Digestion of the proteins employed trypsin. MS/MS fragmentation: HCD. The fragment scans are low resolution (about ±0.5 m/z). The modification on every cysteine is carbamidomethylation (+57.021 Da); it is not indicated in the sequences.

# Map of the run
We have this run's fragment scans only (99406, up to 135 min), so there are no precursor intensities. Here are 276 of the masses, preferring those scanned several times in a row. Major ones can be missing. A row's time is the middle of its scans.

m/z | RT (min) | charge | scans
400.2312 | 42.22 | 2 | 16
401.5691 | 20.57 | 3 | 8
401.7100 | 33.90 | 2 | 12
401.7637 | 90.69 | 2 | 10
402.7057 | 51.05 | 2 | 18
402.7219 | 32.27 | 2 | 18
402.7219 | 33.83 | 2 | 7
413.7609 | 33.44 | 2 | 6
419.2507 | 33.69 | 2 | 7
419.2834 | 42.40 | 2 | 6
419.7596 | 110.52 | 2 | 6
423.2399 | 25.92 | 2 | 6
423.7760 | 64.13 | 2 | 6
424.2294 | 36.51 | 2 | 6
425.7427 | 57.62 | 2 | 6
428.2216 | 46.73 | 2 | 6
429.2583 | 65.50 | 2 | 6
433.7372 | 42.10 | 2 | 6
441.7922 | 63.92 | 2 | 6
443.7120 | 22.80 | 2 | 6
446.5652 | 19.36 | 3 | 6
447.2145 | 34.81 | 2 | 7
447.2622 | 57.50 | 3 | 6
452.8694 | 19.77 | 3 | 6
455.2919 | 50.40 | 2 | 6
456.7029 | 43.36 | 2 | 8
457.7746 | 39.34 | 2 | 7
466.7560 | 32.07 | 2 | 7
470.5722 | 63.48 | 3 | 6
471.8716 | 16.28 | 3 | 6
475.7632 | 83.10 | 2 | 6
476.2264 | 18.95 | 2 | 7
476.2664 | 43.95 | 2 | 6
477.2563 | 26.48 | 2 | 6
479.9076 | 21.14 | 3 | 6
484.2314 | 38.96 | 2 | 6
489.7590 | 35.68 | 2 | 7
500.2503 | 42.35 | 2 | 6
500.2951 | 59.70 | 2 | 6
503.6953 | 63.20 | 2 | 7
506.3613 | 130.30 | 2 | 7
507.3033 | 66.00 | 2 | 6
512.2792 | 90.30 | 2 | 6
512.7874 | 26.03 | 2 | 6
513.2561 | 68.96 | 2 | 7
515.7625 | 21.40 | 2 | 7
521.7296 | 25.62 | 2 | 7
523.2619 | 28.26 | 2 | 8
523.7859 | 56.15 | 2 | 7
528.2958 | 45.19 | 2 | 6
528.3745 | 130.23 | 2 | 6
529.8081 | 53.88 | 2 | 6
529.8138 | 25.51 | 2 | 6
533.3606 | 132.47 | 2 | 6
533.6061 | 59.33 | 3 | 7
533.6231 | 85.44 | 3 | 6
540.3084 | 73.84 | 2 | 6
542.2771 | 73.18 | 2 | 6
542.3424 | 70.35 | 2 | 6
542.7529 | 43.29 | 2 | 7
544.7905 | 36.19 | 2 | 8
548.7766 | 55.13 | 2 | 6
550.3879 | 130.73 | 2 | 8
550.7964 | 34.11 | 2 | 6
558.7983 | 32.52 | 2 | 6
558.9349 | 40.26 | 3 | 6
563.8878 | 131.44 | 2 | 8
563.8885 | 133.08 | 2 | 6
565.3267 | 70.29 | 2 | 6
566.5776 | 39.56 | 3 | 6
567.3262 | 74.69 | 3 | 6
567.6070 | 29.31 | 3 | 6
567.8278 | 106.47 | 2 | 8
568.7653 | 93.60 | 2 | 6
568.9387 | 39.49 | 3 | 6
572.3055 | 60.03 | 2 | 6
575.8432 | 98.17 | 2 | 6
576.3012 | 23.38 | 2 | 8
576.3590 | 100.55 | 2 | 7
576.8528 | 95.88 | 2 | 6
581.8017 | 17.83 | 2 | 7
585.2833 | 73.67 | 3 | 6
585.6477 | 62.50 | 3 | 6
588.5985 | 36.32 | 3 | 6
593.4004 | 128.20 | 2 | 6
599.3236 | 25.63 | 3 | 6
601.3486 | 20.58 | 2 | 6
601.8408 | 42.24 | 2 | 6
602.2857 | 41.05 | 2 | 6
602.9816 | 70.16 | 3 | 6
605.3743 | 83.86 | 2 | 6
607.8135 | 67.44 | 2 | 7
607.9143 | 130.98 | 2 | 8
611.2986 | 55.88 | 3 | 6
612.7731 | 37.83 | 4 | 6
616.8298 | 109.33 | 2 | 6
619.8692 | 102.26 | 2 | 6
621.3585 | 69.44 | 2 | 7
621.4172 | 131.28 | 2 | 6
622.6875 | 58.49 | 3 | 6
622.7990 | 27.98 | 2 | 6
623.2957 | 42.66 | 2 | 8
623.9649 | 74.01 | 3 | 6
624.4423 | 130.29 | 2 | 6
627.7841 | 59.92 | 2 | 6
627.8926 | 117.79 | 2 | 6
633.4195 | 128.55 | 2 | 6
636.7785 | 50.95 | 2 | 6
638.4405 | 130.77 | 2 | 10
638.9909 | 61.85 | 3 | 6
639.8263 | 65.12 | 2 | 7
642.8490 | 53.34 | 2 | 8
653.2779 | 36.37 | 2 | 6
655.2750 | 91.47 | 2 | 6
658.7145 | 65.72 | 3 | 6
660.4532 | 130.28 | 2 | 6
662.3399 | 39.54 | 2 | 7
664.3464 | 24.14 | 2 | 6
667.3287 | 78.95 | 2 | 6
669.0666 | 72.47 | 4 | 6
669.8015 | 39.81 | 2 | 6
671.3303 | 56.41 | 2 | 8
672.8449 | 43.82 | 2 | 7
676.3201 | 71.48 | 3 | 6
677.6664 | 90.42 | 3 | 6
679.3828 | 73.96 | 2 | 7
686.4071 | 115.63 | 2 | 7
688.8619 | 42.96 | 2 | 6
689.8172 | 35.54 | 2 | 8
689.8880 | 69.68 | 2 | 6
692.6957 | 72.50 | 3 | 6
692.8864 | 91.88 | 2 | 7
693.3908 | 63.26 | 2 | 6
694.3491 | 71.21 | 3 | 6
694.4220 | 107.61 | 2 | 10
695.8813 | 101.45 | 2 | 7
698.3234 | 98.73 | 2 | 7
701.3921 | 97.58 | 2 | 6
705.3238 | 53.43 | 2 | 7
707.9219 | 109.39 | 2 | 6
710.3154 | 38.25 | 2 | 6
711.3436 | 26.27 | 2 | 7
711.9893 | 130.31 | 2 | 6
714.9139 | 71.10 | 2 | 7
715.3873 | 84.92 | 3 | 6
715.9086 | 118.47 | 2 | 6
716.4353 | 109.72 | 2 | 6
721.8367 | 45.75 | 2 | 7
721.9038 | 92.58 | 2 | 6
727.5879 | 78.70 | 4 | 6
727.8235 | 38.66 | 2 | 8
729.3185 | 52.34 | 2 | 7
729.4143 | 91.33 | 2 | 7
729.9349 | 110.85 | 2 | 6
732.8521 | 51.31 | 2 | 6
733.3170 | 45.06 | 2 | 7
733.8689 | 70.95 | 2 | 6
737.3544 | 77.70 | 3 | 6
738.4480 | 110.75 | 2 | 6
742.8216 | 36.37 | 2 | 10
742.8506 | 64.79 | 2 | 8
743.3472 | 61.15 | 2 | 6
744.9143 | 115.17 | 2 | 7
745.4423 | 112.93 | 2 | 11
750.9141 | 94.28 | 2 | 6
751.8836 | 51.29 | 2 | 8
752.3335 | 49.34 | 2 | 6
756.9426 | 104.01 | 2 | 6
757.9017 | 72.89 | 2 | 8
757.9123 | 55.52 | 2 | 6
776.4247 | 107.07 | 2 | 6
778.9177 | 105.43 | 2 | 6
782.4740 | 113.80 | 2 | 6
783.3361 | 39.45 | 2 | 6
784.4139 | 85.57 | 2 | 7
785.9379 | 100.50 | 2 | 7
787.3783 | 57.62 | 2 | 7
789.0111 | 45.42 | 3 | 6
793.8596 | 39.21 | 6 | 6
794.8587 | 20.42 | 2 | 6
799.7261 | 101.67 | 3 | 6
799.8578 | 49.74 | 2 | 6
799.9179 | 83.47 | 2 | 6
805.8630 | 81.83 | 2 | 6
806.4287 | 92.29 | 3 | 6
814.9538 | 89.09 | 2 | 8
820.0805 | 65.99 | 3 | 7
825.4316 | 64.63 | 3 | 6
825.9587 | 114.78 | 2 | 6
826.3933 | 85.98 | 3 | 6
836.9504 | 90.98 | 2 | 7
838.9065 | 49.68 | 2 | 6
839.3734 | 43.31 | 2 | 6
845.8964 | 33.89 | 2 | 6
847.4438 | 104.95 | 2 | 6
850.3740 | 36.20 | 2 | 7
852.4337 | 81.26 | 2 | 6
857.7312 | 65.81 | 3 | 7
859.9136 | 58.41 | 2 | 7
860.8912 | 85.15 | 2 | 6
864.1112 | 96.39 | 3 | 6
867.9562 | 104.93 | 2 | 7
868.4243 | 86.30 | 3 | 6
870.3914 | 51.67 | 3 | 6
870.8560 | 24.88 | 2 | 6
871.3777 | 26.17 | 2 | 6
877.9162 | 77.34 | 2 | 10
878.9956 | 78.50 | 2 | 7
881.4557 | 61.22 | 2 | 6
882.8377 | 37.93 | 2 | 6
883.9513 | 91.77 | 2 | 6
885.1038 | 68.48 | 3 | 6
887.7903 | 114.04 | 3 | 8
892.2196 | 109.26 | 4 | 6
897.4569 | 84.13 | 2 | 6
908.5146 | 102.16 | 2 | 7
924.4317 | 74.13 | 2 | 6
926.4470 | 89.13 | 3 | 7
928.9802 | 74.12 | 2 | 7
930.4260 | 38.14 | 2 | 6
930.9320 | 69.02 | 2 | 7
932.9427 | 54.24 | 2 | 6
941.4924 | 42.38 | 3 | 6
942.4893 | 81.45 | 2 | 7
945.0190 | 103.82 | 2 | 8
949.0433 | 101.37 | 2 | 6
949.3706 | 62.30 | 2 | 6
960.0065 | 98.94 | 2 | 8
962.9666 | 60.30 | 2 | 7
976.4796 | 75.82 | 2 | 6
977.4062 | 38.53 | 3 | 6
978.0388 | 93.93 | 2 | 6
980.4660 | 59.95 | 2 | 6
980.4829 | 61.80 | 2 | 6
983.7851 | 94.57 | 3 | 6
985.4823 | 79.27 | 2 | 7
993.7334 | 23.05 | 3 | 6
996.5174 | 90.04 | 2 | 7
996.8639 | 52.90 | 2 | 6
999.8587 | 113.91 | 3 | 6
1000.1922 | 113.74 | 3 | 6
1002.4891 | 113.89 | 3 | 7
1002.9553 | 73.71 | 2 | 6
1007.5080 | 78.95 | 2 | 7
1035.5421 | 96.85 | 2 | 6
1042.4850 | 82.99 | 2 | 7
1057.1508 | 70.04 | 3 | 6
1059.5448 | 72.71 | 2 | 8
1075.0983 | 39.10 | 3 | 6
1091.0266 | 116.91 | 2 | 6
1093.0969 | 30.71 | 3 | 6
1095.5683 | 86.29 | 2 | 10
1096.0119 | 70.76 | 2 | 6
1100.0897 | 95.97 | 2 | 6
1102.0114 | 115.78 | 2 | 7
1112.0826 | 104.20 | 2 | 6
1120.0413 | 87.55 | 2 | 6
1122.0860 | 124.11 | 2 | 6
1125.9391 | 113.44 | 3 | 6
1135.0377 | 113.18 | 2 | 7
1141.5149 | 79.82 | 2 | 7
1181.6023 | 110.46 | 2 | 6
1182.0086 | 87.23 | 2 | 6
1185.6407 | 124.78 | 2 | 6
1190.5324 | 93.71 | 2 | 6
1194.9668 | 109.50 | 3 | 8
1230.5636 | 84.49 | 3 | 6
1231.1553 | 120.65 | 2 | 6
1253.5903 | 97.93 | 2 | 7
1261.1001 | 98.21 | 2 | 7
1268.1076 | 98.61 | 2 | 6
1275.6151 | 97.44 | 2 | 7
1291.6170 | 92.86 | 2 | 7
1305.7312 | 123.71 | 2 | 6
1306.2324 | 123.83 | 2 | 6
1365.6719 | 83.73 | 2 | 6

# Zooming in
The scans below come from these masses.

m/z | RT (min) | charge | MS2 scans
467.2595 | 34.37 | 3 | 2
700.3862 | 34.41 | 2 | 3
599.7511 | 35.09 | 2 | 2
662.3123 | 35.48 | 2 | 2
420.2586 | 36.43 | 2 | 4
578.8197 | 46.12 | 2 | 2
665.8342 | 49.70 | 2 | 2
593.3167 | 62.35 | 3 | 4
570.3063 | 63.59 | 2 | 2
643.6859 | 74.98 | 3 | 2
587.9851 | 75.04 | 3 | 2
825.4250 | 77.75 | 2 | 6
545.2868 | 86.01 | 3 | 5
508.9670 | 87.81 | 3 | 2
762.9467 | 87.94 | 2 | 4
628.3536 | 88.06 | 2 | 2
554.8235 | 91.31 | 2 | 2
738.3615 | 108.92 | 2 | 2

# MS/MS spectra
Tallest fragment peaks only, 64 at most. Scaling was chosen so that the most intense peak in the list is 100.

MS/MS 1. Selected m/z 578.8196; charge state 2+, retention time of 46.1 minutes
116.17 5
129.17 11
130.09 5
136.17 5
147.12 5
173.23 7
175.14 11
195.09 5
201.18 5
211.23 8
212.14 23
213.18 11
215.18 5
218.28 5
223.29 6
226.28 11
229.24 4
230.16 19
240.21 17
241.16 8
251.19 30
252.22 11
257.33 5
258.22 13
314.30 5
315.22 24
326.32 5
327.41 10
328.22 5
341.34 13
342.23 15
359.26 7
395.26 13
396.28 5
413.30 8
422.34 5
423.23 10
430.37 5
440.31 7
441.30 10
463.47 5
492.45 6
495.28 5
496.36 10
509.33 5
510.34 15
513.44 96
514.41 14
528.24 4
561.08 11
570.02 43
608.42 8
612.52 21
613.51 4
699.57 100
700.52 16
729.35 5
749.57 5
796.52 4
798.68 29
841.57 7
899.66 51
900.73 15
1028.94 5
Likeliest peptide: QETVSVPLQR [high, 99%]
What each peak is:
y1: 175.14
a2: 230.16
b2-H2O: 240.21
b2: 258.22
b3-H2O or y6-H2O^2: 341.34
b3-NH3: 342.23
b3: 359.26
a4: 430.37
b4-H2O: 440.31
b4-NH3: 441.30
y4-NH3: 496.36
y4: 513.44
y4 13C: 514.41
parent-H2O^2: 570.02
y5: 612.52
y5 13C: 613.51
y6: 699.57
y6 13C: 700.52
y7: 798.68
y8: 899.66
y8 13C: 900.73

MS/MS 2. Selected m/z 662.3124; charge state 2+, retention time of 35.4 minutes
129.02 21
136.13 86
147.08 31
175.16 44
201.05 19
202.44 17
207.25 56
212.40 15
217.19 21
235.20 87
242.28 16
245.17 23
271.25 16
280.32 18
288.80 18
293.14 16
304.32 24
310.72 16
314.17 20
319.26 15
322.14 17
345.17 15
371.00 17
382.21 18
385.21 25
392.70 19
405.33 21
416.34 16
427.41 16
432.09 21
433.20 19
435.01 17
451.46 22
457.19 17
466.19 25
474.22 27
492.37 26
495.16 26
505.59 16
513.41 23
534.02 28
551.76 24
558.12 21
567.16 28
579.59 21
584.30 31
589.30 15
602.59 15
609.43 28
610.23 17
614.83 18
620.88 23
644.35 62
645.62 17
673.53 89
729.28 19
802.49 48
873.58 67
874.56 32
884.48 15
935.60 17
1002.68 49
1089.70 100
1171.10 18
Likeliest peptide: YASEAEAQEAVR [high, 99%]
What each peak is:
y1: 175.16
a2: 207.25
b2-H2O: 217.19
b2: 235.20
b3-H2O: 304.32
b3: 322.14
y3: 345.17
b4: 451.46
y4: 474.22
y5: 602.59
y6: 673.53
y7: 802.49
y8: 873.58
y8 13C: 874.56
y9: 1002.68
y10: 1089.70

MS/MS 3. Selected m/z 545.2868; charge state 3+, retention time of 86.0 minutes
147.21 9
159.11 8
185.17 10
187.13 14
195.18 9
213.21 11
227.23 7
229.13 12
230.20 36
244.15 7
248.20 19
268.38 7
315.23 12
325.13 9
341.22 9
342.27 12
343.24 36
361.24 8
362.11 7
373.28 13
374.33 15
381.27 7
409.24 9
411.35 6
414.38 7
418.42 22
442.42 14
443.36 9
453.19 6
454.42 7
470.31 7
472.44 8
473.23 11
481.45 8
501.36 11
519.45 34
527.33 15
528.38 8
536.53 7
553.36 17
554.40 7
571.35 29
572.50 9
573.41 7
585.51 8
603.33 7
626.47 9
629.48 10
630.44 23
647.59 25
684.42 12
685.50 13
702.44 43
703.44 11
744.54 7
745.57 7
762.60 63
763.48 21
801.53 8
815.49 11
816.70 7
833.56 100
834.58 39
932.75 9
Likeliest peptide: TQLVEMVADQTGLTK [high, 99%]
What each peak is:
y1: 147.21
b2-NH3: 213.21
b2: 230.20
y2: 248.20
b3: 343.24
y3: 361.24
a4: 414.38
y4: 418.42
b4: 442.42
y5: 519.45
b5-H2O: 553.36
b5: 571.35
b5 13C: 572.50
y6-H2O: 629.48
y6-NH3: 630.44
y6: 647.59
b6-H2O: 684.42
b6: 702.44
b6 13C: 703.44
y7-NH3: 745.57
y7: 762.60
y7 13C: 763.48
b7: 801.53
y8-H2O: 815.49
y8: 833.56
y8 13C: 834.58
y9: 932.75

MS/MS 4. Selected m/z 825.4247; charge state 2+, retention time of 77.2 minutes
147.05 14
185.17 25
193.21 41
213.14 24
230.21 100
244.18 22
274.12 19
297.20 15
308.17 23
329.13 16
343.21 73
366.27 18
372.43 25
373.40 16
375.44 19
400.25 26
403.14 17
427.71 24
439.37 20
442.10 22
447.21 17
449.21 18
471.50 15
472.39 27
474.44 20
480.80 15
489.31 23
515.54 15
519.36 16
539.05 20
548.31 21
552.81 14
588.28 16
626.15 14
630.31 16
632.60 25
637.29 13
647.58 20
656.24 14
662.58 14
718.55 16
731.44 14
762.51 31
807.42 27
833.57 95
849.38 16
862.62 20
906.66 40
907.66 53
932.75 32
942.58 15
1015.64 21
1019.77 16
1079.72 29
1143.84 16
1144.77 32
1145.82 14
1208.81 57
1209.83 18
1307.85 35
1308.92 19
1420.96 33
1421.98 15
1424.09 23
Compared with scan 3, this peptide measures about 16.00 Da heavier. Shared peaks include that scan's b2, b3, y1, y5, y6, y7, y8 and y9. Shifted by that mass: that scan's b6 to 718.55.
Likeliest peptide: TQLVEM[Oxidation]VADQTGLTK [high, 99%]
What each peak is:
y1: 147.05
b2-NH3: 213.14
b2: 230.21
b3: 343.21
y5: 519.36
y6: 647.58
b6: 718.55
y7: 762.51
y8: 833.57
y9: 932.75
y10: 1079.72
y11: 1208.81
y11 13C: 1209.83
y12: 1307.85
y12 13C: 1308.92
y13: 1420.96
y13 13C: 1421.98

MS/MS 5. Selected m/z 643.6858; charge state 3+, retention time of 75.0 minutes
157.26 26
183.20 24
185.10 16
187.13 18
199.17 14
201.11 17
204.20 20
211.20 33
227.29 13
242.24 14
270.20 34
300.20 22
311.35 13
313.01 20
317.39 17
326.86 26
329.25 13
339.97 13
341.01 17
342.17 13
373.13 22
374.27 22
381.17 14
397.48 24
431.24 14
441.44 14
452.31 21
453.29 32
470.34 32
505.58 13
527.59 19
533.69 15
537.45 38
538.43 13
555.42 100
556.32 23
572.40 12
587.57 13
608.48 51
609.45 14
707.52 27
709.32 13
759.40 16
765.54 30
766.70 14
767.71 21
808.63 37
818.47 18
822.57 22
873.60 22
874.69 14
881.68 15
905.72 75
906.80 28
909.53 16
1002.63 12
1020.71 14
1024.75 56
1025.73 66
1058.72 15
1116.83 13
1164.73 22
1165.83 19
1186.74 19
Likeliest peptide: LRDGIPLGSDPTVAYGLGK [high, 99%]
What each peak is:
y2: 204.20
a2: 242.24
b2: 270.20
y3: 317.39
b6^2: 326.86
y4: 374.27
y9^2: 453.29
y5: 537.45
b5: 555.42
b5 13C: 556.32
y6: 608.48
y6 13C: 609.45
y7: 707.52
b7: 765.54
b7 13C: 766.70
y8: 808.63
b8: 822.57
y9: 905.72
y9 13C: 906.80
y10-H2O: 1002.63
y10: 1020.71
b10: 1024.75
y12: 1164.73
y12 13C: 1165.83

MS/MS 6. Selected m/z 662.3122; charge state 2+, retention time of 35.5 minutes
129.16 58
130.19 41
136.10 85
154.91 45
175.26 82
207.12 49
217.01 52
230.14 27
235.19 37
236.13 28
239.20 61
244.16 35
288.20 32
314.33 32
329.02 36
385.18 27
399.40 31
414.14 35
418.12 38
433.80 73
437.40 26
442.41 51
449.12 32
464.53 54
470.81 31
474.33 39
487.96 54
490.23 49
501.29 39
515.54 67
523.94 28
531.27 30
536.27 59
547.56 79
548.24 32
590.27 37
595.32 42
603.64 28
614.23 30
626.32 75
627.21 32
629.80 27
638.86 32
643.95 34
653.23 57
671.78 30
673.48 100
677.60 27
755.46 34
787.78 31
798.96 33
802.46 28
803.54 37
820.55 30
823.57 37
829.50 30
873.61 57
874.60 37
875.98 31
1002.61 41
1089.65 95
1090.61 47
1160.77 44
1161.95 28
Same precursor as scan 2 and at about the same time. Shared peaks include scan 2's b2, y1, y4, y6, y7, y8, y9 and y10.
Likeliest peptide: YASEAEAQEAVR [high, 99%]
What each peak is:
y1: 175.26
b2: 235.19
y8^2: 437.40
y4: 474.33
parent-H2O^2: 653.23
y6: 673.48
y7: 802.46
y8: 873.61
y8 13C: 874.60
y9: 1002.61
y10: 1089.65
y10 13C: 1090.61
y11: 1160.77
y11 13C: 1161.95

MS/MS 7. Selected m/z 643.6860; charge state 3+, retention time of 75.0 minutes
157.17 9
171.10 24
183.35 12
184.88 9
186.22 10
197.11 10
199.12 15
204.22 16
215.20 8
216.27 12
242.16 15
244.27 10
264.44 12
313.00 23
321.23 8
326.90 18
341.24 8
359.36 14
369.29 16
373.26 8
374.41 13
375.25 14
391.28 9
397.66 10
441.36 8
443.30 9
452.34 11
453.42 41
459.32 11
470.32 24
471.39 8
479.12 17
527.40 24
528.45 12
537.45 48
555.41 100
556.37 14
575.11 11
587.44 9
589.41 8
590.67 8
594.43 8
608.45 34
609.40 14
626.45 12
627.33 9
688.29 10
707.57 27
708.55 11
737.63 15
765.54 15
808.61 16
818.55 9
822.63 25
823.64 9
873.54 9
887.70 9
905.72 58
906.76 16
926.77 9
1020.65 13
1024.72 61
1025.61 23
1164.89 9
Same precursor as scan 5 and at about the same time. Recurring here: that scan's y4, y5, y6, y7, y8, y9, y9^2 and y10.
Likeliest peptide: LRDGIPLGSDPTVAYGLGK [high, 99%]
What each peak is:
y2-H2O: 186.22
y2: 204.22
b6^2: 326.90
y4: 374.41
y9^2: 453.42
y5: 537.45
b5: 555.41
b5 13C: 556.37
y6: 608.45
y6 13C: 609.40
y14^2 or b14-H2O^2: 688.29
y7: 707.57
y7 13C: 708.55
a7: 737.63
b7: 765.54
y8: 808.61
b8: 822.63
b8 13C: 823.64
y9: 905.72
y9 13C: 906.76
y10: 1020.65
b10: 1024.72
b10 13C: 1025.61

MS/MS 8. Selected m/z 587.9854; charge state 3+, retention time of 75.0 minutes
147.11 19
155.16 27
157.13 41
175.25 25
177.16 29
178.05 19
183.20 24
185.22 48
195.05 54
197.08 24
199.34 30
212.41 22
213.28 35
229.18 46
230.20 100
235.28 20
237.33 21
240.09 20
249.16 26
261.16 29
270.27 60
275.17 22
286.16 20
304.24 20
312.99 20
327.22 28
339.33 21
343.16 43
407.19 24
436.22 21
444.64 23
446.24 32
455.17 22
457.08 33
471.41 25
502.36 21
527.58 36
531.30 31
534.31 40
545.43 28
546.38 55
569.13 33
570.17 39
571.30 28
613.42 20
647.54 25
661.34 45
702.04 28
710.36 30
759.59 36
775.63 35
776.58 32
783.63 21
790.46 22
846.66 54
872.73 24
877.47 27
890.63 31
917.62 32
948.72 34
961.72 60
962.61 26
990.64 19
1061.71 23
Compared with scan 3, this peptide measures about 128.10 Da heavier. Shared peaks include that scan's b2, b3 and y1. Shifted by that mass: scan 3's y4 to 546.38 (y5 here), y5 to 647.54 (y6 here), y6 to 775.63 (y7 here), y7 to 890.63 (y8 here), y8 to 961.72 (y9 here).
Likeliest peptide: TQLVEMVADQTGLTKK [high, 99%]
What each peak is:
y1: 147.11
b2: 230.20
y2: 275.17
b3: 343.16
y8^2: 446.24
y4-H2O: 471.41
y10^2: 531.30
y5: 546.38
y6: 647.54
y12^2: 661.34
y13^2: 710.36
y7: 775.63
b8: 872.73
y8: 890.63
y9: 961.72
y9 13C: 962.61

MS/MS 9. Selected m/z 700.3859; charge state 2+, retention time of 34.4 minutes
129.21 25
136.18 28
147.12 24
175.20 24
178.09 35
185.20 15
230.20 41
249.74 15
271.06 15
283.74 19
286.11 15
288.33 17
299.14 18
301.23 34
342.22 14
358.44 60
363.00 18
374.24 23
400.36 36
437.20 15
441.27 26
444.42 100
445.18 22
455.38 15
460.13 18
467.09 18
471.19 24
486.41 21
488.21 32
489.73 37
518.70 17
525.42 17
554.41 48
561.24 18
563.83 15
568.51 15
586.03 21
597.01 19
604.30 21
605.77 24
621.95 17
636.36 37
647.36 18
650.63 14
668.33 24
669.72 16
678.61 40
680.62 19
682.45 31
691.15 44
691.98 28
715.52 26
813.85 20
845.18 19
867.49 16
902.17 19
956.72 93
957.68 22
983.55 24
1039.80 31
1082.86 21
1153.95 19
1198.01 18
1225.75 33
Likeliest peptide: TQAVVADRDGVIR [high, 99%]
What each peak is:
y1: 175.20
b2: 230.20
y2: 288.33
b3: 301.23
y6^2: 358.44
b4: 400.36
y4: 444.42
y11^2: 586.03
b7-NH3: 668.33
parent-H2O^2: 691.15
y6: 715.52
b12: 1225.75

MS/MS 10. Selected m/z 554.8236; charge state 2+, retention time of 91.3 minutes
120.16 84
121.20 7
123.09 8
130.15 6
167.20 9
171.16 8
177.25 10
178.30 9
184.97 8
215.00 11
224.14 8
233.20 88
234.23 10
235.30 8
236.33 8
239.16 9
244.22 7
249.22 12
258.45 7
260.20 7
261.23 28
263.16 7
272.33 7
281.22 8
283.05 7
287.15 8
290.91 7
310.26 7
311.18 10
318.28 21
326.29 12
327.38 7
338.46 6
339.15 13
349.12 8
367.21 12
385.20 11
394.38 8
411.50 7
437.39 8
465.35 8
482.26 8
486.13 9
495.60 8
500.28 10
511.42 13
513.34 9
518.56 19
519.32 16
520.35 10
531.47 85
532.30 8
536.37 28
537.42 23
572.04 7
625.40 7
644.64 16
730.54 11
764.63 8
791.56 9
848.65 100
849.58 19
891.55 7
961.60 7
Likeliest peptide: FLGFIPSSLK [high, 99%]
What each peak is:
y1-NH3: 130.15
a2: 233.20
b2-NH3: 244.22
y2: 260.20
b2: 261.23
b3: 318.28
a4: 437.39
b4: 465.35
y5: 531.47
y5 13C: 532.30
y6: 644.64
y7: 791.56
y8: 848.65
y9: 961.60

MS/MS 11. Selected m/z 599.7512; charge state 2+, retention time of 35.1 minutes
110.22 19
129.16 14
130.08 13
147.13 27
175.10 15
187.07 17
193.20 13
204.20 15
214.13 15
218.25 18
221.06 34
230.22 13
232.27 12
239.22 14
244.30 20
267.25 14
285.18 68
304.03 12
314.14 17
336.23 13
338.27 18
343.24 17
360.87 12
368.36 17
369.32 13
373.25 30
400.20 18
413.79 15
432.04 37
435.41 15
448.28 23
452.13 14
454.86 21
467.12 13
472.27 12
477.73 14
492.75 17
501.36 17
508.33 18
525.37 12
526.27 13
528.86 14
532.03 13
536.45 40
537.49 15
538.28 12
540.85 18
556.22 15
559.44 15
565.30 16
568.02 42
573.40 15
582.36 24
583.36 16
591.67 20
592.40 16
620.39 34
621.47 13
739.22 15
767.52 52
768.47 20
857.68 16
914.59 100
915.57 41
Likeliest peptide: M[Oxidation]HFFGDSEGR [high, 99%]
What each peak is:
imm. H: 110.22
y1: 175.10
y2-H2O: 214.13
y2: 232.27
b2-H2O: 267.25
b2: 285.18
y3-H2O: 343.24
b3: 432.04
y4: 448.28
y6: 620.39
y6 13C: 621.47
y7: 767.52
y7 13C: 768.47
y8: 914.59
y8 13C: 915.57

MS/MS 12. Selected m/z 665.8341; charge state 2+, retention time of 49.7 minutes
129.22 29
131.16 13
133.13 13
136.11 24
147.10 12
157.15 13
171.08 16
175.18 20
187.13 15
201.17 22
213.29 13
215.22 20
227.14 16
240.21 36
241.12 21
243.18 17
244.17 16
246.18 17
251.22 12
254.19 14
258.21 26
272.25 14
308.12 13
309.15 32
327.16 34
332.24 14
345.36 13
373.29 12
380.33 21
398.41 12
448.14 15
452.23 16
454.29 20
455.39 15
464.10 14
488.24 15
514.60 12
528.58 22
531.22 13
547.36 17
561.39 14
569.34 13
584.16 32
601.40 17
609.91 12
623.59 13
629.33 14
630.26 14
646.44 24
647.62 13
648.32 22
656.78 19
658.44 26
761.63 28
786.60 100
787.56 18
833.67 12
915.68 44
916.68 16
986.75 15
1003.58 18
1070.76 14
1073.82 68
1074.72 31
Likeliest peptide: EQSAEGAGLLEAR [high, 99%]
What each peak is:
y1-H2O: 157.15
y1: 175.18
b2-H2O: 240.21
y2: 246.18
b2: 258.21
b3-H2O: 327.16
b3: 345.36
b4-H2O: 398.41
y4: 488.24
y5: 601.40
y6: 658.44
y8: 786.60
y8 13C: 787.56
y9: 915.68
y9 13C: 916.68
y10: 986.75
y11: 1073.82
y11 13C: 1074.72

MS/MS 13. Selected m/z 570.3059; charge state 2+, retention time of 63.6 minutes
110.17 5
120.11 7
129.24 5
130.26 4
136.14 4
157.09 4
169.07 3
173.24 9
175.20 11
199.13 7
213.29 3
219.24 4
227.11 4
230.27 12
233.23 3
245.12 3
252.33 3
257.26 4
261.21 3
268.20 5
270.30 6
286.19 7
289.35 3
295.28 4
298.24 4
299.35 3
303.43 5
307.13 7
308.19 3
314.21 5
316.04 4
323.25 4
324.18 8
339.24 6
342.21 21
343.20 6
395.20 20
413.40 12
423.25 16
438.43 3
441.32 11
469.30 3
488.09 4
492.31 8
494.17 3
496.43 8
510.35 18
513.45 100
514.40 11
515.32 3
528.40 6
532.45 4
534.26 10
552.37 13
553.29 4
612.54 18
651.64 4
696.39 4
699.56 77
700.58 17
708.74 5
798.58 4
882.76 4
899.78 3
Relative to scan 1, this peptide measures about 17.03 Da lighter. Shared peaks include that scan's y1, y4, y5, y6 and y7. Moved by the same mass: scan 1's b3 to 342.21.
Likeliest peptide: [Gln->pyro-Glu]-QETVSVPLQR [high, 99%]
What each peak is:
y1: 175.20
a2: 213.29
y2: 303.43
a3: 314.21
b3-H2O: 324.18
b3: 342.21
a4: 413.40
b4-H2O: 423.25
b4: 441.32
y4-NH3: 496.43
b5-H2O: 510.35
y4: 513.45
y4 13C: 514.40
b5: 528.40
y5: 612.54
y6: 699.56
y6 13C: 700.58
y7: 798.58

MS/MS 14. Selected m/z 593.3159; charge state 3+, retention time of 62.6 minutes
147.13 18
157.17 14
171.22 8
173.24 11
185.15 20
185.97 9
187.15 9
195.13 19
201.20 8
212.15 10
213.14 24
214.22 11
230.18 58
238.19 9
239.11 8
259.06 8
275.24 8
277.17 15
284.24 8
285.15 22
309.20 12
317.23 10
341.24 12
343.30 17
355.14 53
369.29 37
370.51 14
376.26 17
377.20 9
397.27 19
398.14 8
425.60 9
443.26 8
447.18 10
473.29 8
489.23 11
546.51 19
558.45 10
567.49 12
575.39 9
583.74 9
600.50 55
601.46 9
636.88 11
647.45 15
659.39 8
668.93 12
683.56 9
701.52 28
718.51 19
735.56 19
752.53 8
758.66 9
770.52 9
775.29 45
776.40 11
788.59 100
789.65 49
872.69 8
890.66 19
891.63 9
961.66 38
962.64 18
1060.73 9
Against scan 8, this peptide measures about 15.99 Da heavier. The peaks in common include scan 8's b2, b3, y1, y2, y5, y6, y8 and y9. Moved by the same mass, divided by the ion's charge: scan 8's y12^2 to 668.93.
Likeliest peptide: TQLVEM[Oxidation]VADQTGLTKK [high, 99%]
What each peak is:
y1: 147.13
b2-H2O: 212.15
b2-NH3: 213.14
b2: 230.18
y2: 275.24
b3: 343.30
y3: 376.26
y4: 489.23
y5: 546.51
y6: 647.45
y12^2: 668.93
b6 or y13^2: 718.51
b14^2: 752.53
y14^2: 775.29
y8-H2O: 872.69
y8: 890.66
y8 13C: 891.63
y9: 961.66
y9 13C: 962.64
y10: 1060.73

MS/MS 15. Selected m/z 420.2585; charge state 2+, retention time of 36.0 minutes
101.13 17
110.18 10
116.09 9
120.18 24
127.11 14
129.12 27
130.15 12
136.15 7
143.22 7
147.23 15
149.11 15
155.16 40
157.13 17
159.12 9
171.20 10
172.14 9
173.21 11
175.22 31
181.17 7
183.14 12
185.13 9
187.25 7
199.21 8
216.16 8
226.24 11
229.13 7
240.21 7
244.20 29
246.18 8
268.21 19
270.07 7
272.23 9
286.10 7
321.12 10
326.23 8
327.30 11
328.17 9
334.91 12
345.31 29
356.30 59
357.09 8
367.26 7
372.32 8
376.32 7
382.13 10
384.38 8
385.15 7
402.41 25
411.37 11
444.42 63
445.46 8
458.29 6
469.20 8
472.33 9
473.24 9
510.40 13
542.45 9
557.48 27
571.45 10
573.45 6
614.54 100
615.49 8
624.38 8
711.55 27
Likeliest peptide: GAPGIVVAR [high, 99%]
What each peak is:
a2: 101.13
b2: 129.12
y1: 175.22
b3: 226.24
y2-NH3: 229.13
y2: 246.18
y3-H2O: 327.30
y3: 345.31
y7^2: 356.30
parent-H2O^2: 411.37
y4: 444.42
y4 13C: 445.46
y5: 557.48
y6: 614.54
y6 13C: 615.49
y7: 711.55

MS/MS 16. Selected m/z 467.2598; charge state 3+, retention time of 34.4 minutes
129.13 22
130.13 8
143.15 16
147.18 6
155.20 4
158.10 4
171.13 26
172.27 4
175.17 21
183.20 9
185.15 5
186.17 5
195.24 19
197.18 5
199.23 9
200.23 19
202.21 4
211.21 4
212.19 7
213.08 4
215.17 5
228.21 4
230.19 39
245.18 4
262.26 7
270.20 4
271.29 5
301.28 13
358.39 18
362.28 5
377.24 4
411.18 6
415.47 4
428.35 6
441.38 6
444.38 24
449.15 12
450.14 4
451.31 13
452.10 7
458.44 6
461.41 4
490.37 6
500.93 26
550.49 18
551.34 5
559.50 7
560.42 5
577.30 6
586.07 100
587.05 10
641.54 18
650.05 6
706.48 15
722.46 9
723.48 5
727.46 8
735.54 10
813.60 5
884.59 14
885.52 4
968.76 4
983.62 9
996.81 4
The same neutral mass as scan 9, in a different charge state and at about the same time. Shared peaks include scan 9's b2, b3, y1, y4, y6^2 and y11^2.
Likeliest peptide: TQAVVADRDGVIR [high, 99%]
What each peak is:
y1: 175.17
a2: 202.21
b2-H2O: 212.19
b2: 230.19
b3: 301.28
y6^2: 358.39
y4: 444.38
y8^2: 451.31
y9^2: 500.93
y10^2: 550.49
y5: 559.50
y11^2: 586.07
y12^2: 650.05
y8-NH3: 884.59
y8-NH3 13C: 885.52
y9-NH3: 983.62

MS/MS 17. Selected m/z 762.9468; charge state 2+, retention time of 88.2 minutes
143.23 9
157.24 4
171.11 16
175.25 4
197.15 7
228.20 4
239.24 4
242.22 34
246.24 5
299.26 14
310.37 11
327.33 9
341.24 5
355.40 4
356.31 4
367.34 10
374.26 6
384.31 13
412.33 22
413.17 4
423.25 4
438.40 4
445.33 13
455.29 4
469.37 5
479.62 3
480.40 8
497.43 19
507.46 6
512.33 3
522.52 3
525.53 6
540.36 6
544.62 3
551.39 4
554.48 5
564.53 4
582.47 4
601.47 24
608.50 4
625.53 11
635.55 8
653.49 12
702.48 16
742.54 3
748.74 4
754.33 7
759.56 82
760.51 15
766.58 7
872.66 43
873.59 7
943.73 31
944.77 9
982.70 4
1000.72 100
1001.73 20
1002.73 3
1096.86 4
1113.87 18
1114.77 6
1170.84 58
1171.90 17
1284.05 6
Likeliest peptide: GLALGLGALGTGVAQAR [high, 99%]
What each peak is:
a2: 143.23
y1-H2O: 157.24
b2: 171.11
y1: 175.25
y2-H2O: 228.20
b3: 242.22
y2: 246.24
a4: 327.33
b4: 355.40
y3: 374.26
a5: 384.31
b5: 412.33
b5 13C: 413.17
y4: 445.33
a6: 497.43
b6-H2O: 507.46
b6: 525.53
a7: 554.48
b7-H2O: 564.53
b7: 582.47
y6: 601.47
a8: 625.53
b8-H2O: 635.55
b8: 653.49
y7: 702.48
y8-NH3: 742.54
b9-H2O: 748.74
y8: 759.56
y8 13C: 760.51
b9: 766.58
y9: 872.66
y9 13C: 873.59
y10: 943.73
y10 13C: 944.77
y11-H2O: 982.70
y11: 1000.72
y11 13C: 1001.73
y12: 1113.87
y12 13C: 1114.77
y13: 1170.84
y13 13C: 1171.90

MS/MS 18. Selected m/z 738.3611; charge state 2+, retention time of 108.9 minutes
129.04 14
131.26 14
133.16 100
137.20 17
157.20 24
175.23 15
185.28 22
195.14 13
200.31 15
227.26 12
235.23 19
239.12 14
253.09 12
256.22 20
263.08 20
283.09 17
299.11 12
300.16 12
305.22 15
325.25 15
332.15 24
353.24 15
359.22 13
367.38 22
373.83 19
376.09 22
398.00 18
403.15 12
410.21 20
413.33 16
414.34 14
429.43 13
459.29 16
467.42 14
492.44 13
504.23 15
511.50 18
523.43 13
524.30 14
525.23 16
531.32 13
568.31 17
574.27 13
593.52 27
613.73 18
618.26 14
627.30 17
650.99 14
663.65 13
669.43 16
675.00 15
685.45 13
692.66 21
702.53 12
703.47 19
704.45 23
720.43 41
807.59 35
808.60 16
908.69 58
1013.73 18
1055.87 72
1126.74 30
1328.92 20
Likeliest peptide: FDSAFTDVTGLFR [high, 99%]
What each peak is:
y1-H2O: 157.20
y1: 175.23
a2: 235.23
b2: 263.08
y4: 492.44
b5: 568.31
y5: 593.52
b6: 669.43
y6: 692.66
y7: 807.59
y7 13C: 808.60
y8: 908.69
y9: 1055.87
y10: 1126.74
y12: 1328.92

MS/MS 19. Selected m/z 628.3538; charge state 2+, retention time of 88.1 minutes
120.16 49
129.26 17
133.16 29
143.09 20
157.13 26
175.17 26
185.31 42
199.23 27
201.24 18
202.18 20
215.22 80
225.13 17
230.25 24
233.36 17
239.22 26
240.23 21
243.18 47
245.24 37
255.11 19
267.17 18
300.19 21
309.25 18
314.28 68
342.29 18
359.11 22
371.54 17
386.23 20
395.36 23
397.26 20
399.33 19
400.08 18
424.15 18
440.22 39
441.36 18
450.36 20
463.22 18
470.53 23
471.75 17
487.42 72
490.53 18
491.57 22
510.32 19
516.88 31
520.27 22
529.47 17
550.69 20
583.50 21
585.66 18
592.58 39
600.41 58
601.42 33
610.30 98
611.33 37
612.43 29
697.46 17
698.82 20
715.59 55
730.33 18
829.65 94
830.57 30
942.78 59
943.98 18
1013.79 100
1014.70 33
Likeliest peptide: ELALNDLGAALR [high, 99%]
What each peak is:
y1-H2O: 157.13
y1: 175.17
a2: 215.22
b2-H2O: 225.13
b2: 243.18
b3: 314.28
y3-NH3: 342.29
a4: 399.33
y5: 487.42
y6-NH3: 583.50
y6: 600.41
y7: 715.59
y8: 829.65
y8 13C: 830.57
y9: 942.78
y9 13C: 943.98
y10: 1013.79
y10 13C: 1014.70

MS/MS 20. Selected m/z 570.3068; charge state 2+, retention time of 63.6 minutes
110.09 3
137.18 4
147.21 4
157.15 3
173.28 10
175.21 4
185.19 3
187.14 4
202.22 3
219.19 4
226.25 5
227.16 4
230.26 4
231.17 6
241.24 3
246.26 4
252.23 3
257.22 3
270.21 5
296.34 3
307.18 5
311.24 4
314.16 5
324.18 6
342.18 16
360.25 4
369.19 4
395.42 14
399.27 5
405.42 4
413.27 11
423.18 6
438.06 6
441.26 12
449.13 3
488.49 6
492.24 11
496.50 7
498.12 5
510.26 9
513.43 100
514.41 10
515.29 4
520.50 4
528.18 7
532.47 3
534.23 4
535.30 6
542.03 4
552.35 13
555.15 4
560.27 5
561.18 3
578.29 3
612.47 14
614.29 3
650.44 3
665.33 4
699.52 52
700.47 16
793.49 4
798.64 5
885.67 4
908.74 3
Same precursor as scan 13 and at about the same time. Shared peaks include scan 13's b3, b4, y1, y4, y5, y6 and y7.
Likeliest peptide: [Gln->pyro-Glu]-QETVSVPLQR [high, 99%]
What each peak is:
y1-H2O: 157.15
y1: 175.21
b2: 241.24
a3: 314.16
b3-H2O: 324.18
b3: 342.18
y3-NH3: 399.27
a4: 413.27
b4-H2O: 423.18
b4: 441.26
b5-H2O: 510.26
y4: 513.43
y4 13C: 514.41
y5: 612.47
y6: 699.52
y6 13C: 700.47
y7: 798.64

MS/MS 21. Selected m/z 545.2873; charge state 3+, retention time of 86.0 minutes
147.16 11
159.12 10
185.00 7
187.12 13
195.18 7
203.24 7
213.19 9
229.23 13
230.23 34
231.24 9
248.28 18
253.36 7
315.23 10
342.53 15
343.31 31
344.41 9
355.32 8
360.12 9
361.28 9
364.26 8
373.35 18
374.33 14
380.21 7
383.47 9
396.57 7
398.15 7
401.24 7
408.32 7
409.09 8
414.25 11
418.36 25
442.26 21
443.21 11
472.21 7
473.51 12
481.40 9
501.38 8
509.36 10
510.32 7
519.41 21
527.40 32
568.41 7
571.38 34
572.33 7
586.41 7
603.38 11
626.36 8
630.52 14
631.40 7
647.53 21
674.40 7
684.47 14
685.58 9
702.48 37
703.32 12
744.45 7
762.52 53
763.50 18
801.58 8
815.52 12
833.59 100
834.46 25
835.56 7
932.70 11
Same precursor as scan 3 and at about the same time. The peaks in common include scan 3's y2, y3, y4, y5, y6, y7, y8 and y9.
Likeliest peptide: TQLVEMVADQTGLTK [high, 99%]
What each peak is:
y1: 147.16
b2-NH3: 213.19
b2: 230.23
y2: 248.28
b3: 343.31
y3: 361.28
y8-H2O^2: 408.32
y4: 418.36
b4: 442.26
y5-H2O: 501.38
y5: 519.41
b5: 571.38
b5 13C: 572.33
y6: 647.53
b6-H2O: 684.47
b6: 702.48
b6 13C: 703.32
y7: 762.52
y7 13C: 763.50
b7: 801.58
y8-H2O: 815.52
y8: 833.59
y8 13C: 834.46
y9: 932.70

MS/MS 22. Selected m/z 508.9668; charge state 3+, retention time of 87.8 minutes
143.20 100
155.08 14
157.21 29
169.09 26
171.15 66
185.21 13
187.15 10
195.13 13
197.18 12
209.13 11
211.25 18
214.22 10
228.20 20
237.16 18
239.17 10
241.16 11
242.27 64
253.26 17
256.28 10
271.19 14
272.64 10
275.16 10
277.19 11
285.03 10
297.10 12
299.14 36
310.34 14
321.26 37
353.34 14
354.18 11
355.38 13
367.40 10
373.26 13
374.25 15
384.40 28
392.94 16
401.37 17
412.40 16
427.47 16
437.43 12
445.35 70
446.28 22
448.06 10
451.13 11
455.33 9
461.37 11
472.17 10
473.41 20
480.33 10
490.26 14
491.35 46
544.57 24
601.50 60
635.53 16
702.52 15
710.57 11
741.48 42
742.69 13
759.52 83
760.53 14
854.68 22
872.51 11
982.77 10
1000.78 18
The same neutral mass as scan 17, in a different charge state and at about the same time. The peaks in common include that scan's b4, b5, y3, y4, y6, y7, y8 and y11.
Likeliest peptide: GLALGLGALGTGVAQAR [high, 99%]
What each peak is:
a2: 143.20
y1-H2O: 157.21
b2: 171.15
b3: 242.27
b4: 355.38
y3: 374.25
b5: 412.40
y4: 445.35
y4 13C: 446.28
b12^2: 491.35
y5: 544.57
y6: 601.50
b8-H2O: 635.53
y7: 702.52
y8: 759.52
y8 13C: 760.53
y11: 1000.78

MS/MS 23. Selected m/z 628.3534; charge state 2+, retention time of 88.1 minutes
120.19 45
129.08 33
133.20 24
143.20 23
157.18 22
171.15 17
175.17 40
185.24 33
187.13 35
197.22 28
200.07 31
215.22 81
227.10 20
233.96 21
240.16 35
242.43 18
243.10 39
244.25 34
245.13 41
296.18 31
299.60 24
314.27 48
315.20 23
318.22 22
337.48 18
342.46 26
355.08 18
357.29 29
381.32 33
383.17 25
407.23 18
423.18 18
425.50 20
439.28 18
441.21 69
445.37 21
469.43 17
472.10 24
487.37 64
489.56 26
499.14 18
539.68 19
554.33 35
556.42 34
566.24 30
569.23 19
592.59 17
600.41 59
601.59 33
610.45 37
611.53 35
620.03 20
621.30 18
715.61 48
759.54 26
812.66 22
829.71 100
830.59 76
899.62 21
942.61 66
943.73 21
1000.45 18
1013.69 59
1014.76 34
Same precursor as scan 19 and at about the same time. Recurring here: scan 19's b3, y1, y5, y6, y7, y8, y9 and y10.
Likeliest peptide: ELALNDLGAALR [high, 99%]
What each peak is:
y1-H2O: 157.18
y1: 175.17
a2: 215.22
b2: 243.10
b3-H2O: 296.18
b3: 314.27
y5-H2O: 469.43
y9^2: 472.10
y5: 487.37
y6: 600.41
y7: 715.61
y8: 829.71
y9: 942.61
y9 13C: 943.73
y10: 1013.69
y10 13C: 1014.76

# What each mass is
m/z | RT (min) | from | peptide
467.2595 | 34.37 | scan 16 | TQAVVADRDGVIR
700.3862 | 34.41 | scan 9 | TQAVVADRDGVIR
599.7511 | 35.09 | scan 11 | M[Oxidation]HFFGDSEGR
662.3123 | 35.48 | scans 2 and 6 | YASEAEAQEAVR
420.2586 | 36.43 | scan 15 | GAPGIVVAR
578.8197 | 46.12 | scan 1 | QETVSVPLQR
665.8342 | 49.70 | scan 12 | EQSAEGAGLLEAR
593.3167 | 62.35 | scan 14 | TQLVEM[Oxidation]VADQTGLTKK
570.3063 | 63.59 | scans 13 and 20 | [Gln->pyro-Glu]-QETVSVPLQR
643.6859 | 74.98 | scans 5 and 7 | LRDGIPLGSDPTVAYGLGK
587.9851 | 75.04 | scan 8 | TQLVEMVADQTGLTKK
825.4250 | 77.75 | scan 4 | TQLVEM[Oxidation]VADQTGLTK
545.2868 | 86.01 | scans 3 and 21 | TQLVEMVADQTGLTK
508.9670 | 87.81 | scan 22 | GLALGLGALGTGVAQAR
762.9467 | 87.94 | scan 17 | GLALGLGALGTGVAQAR
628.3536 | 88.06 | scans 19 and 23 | ELALNDLGAALR
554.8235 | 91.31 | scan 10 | FLGFIPSSLK
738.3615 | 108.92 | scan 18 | FDSAFTDVTGLFR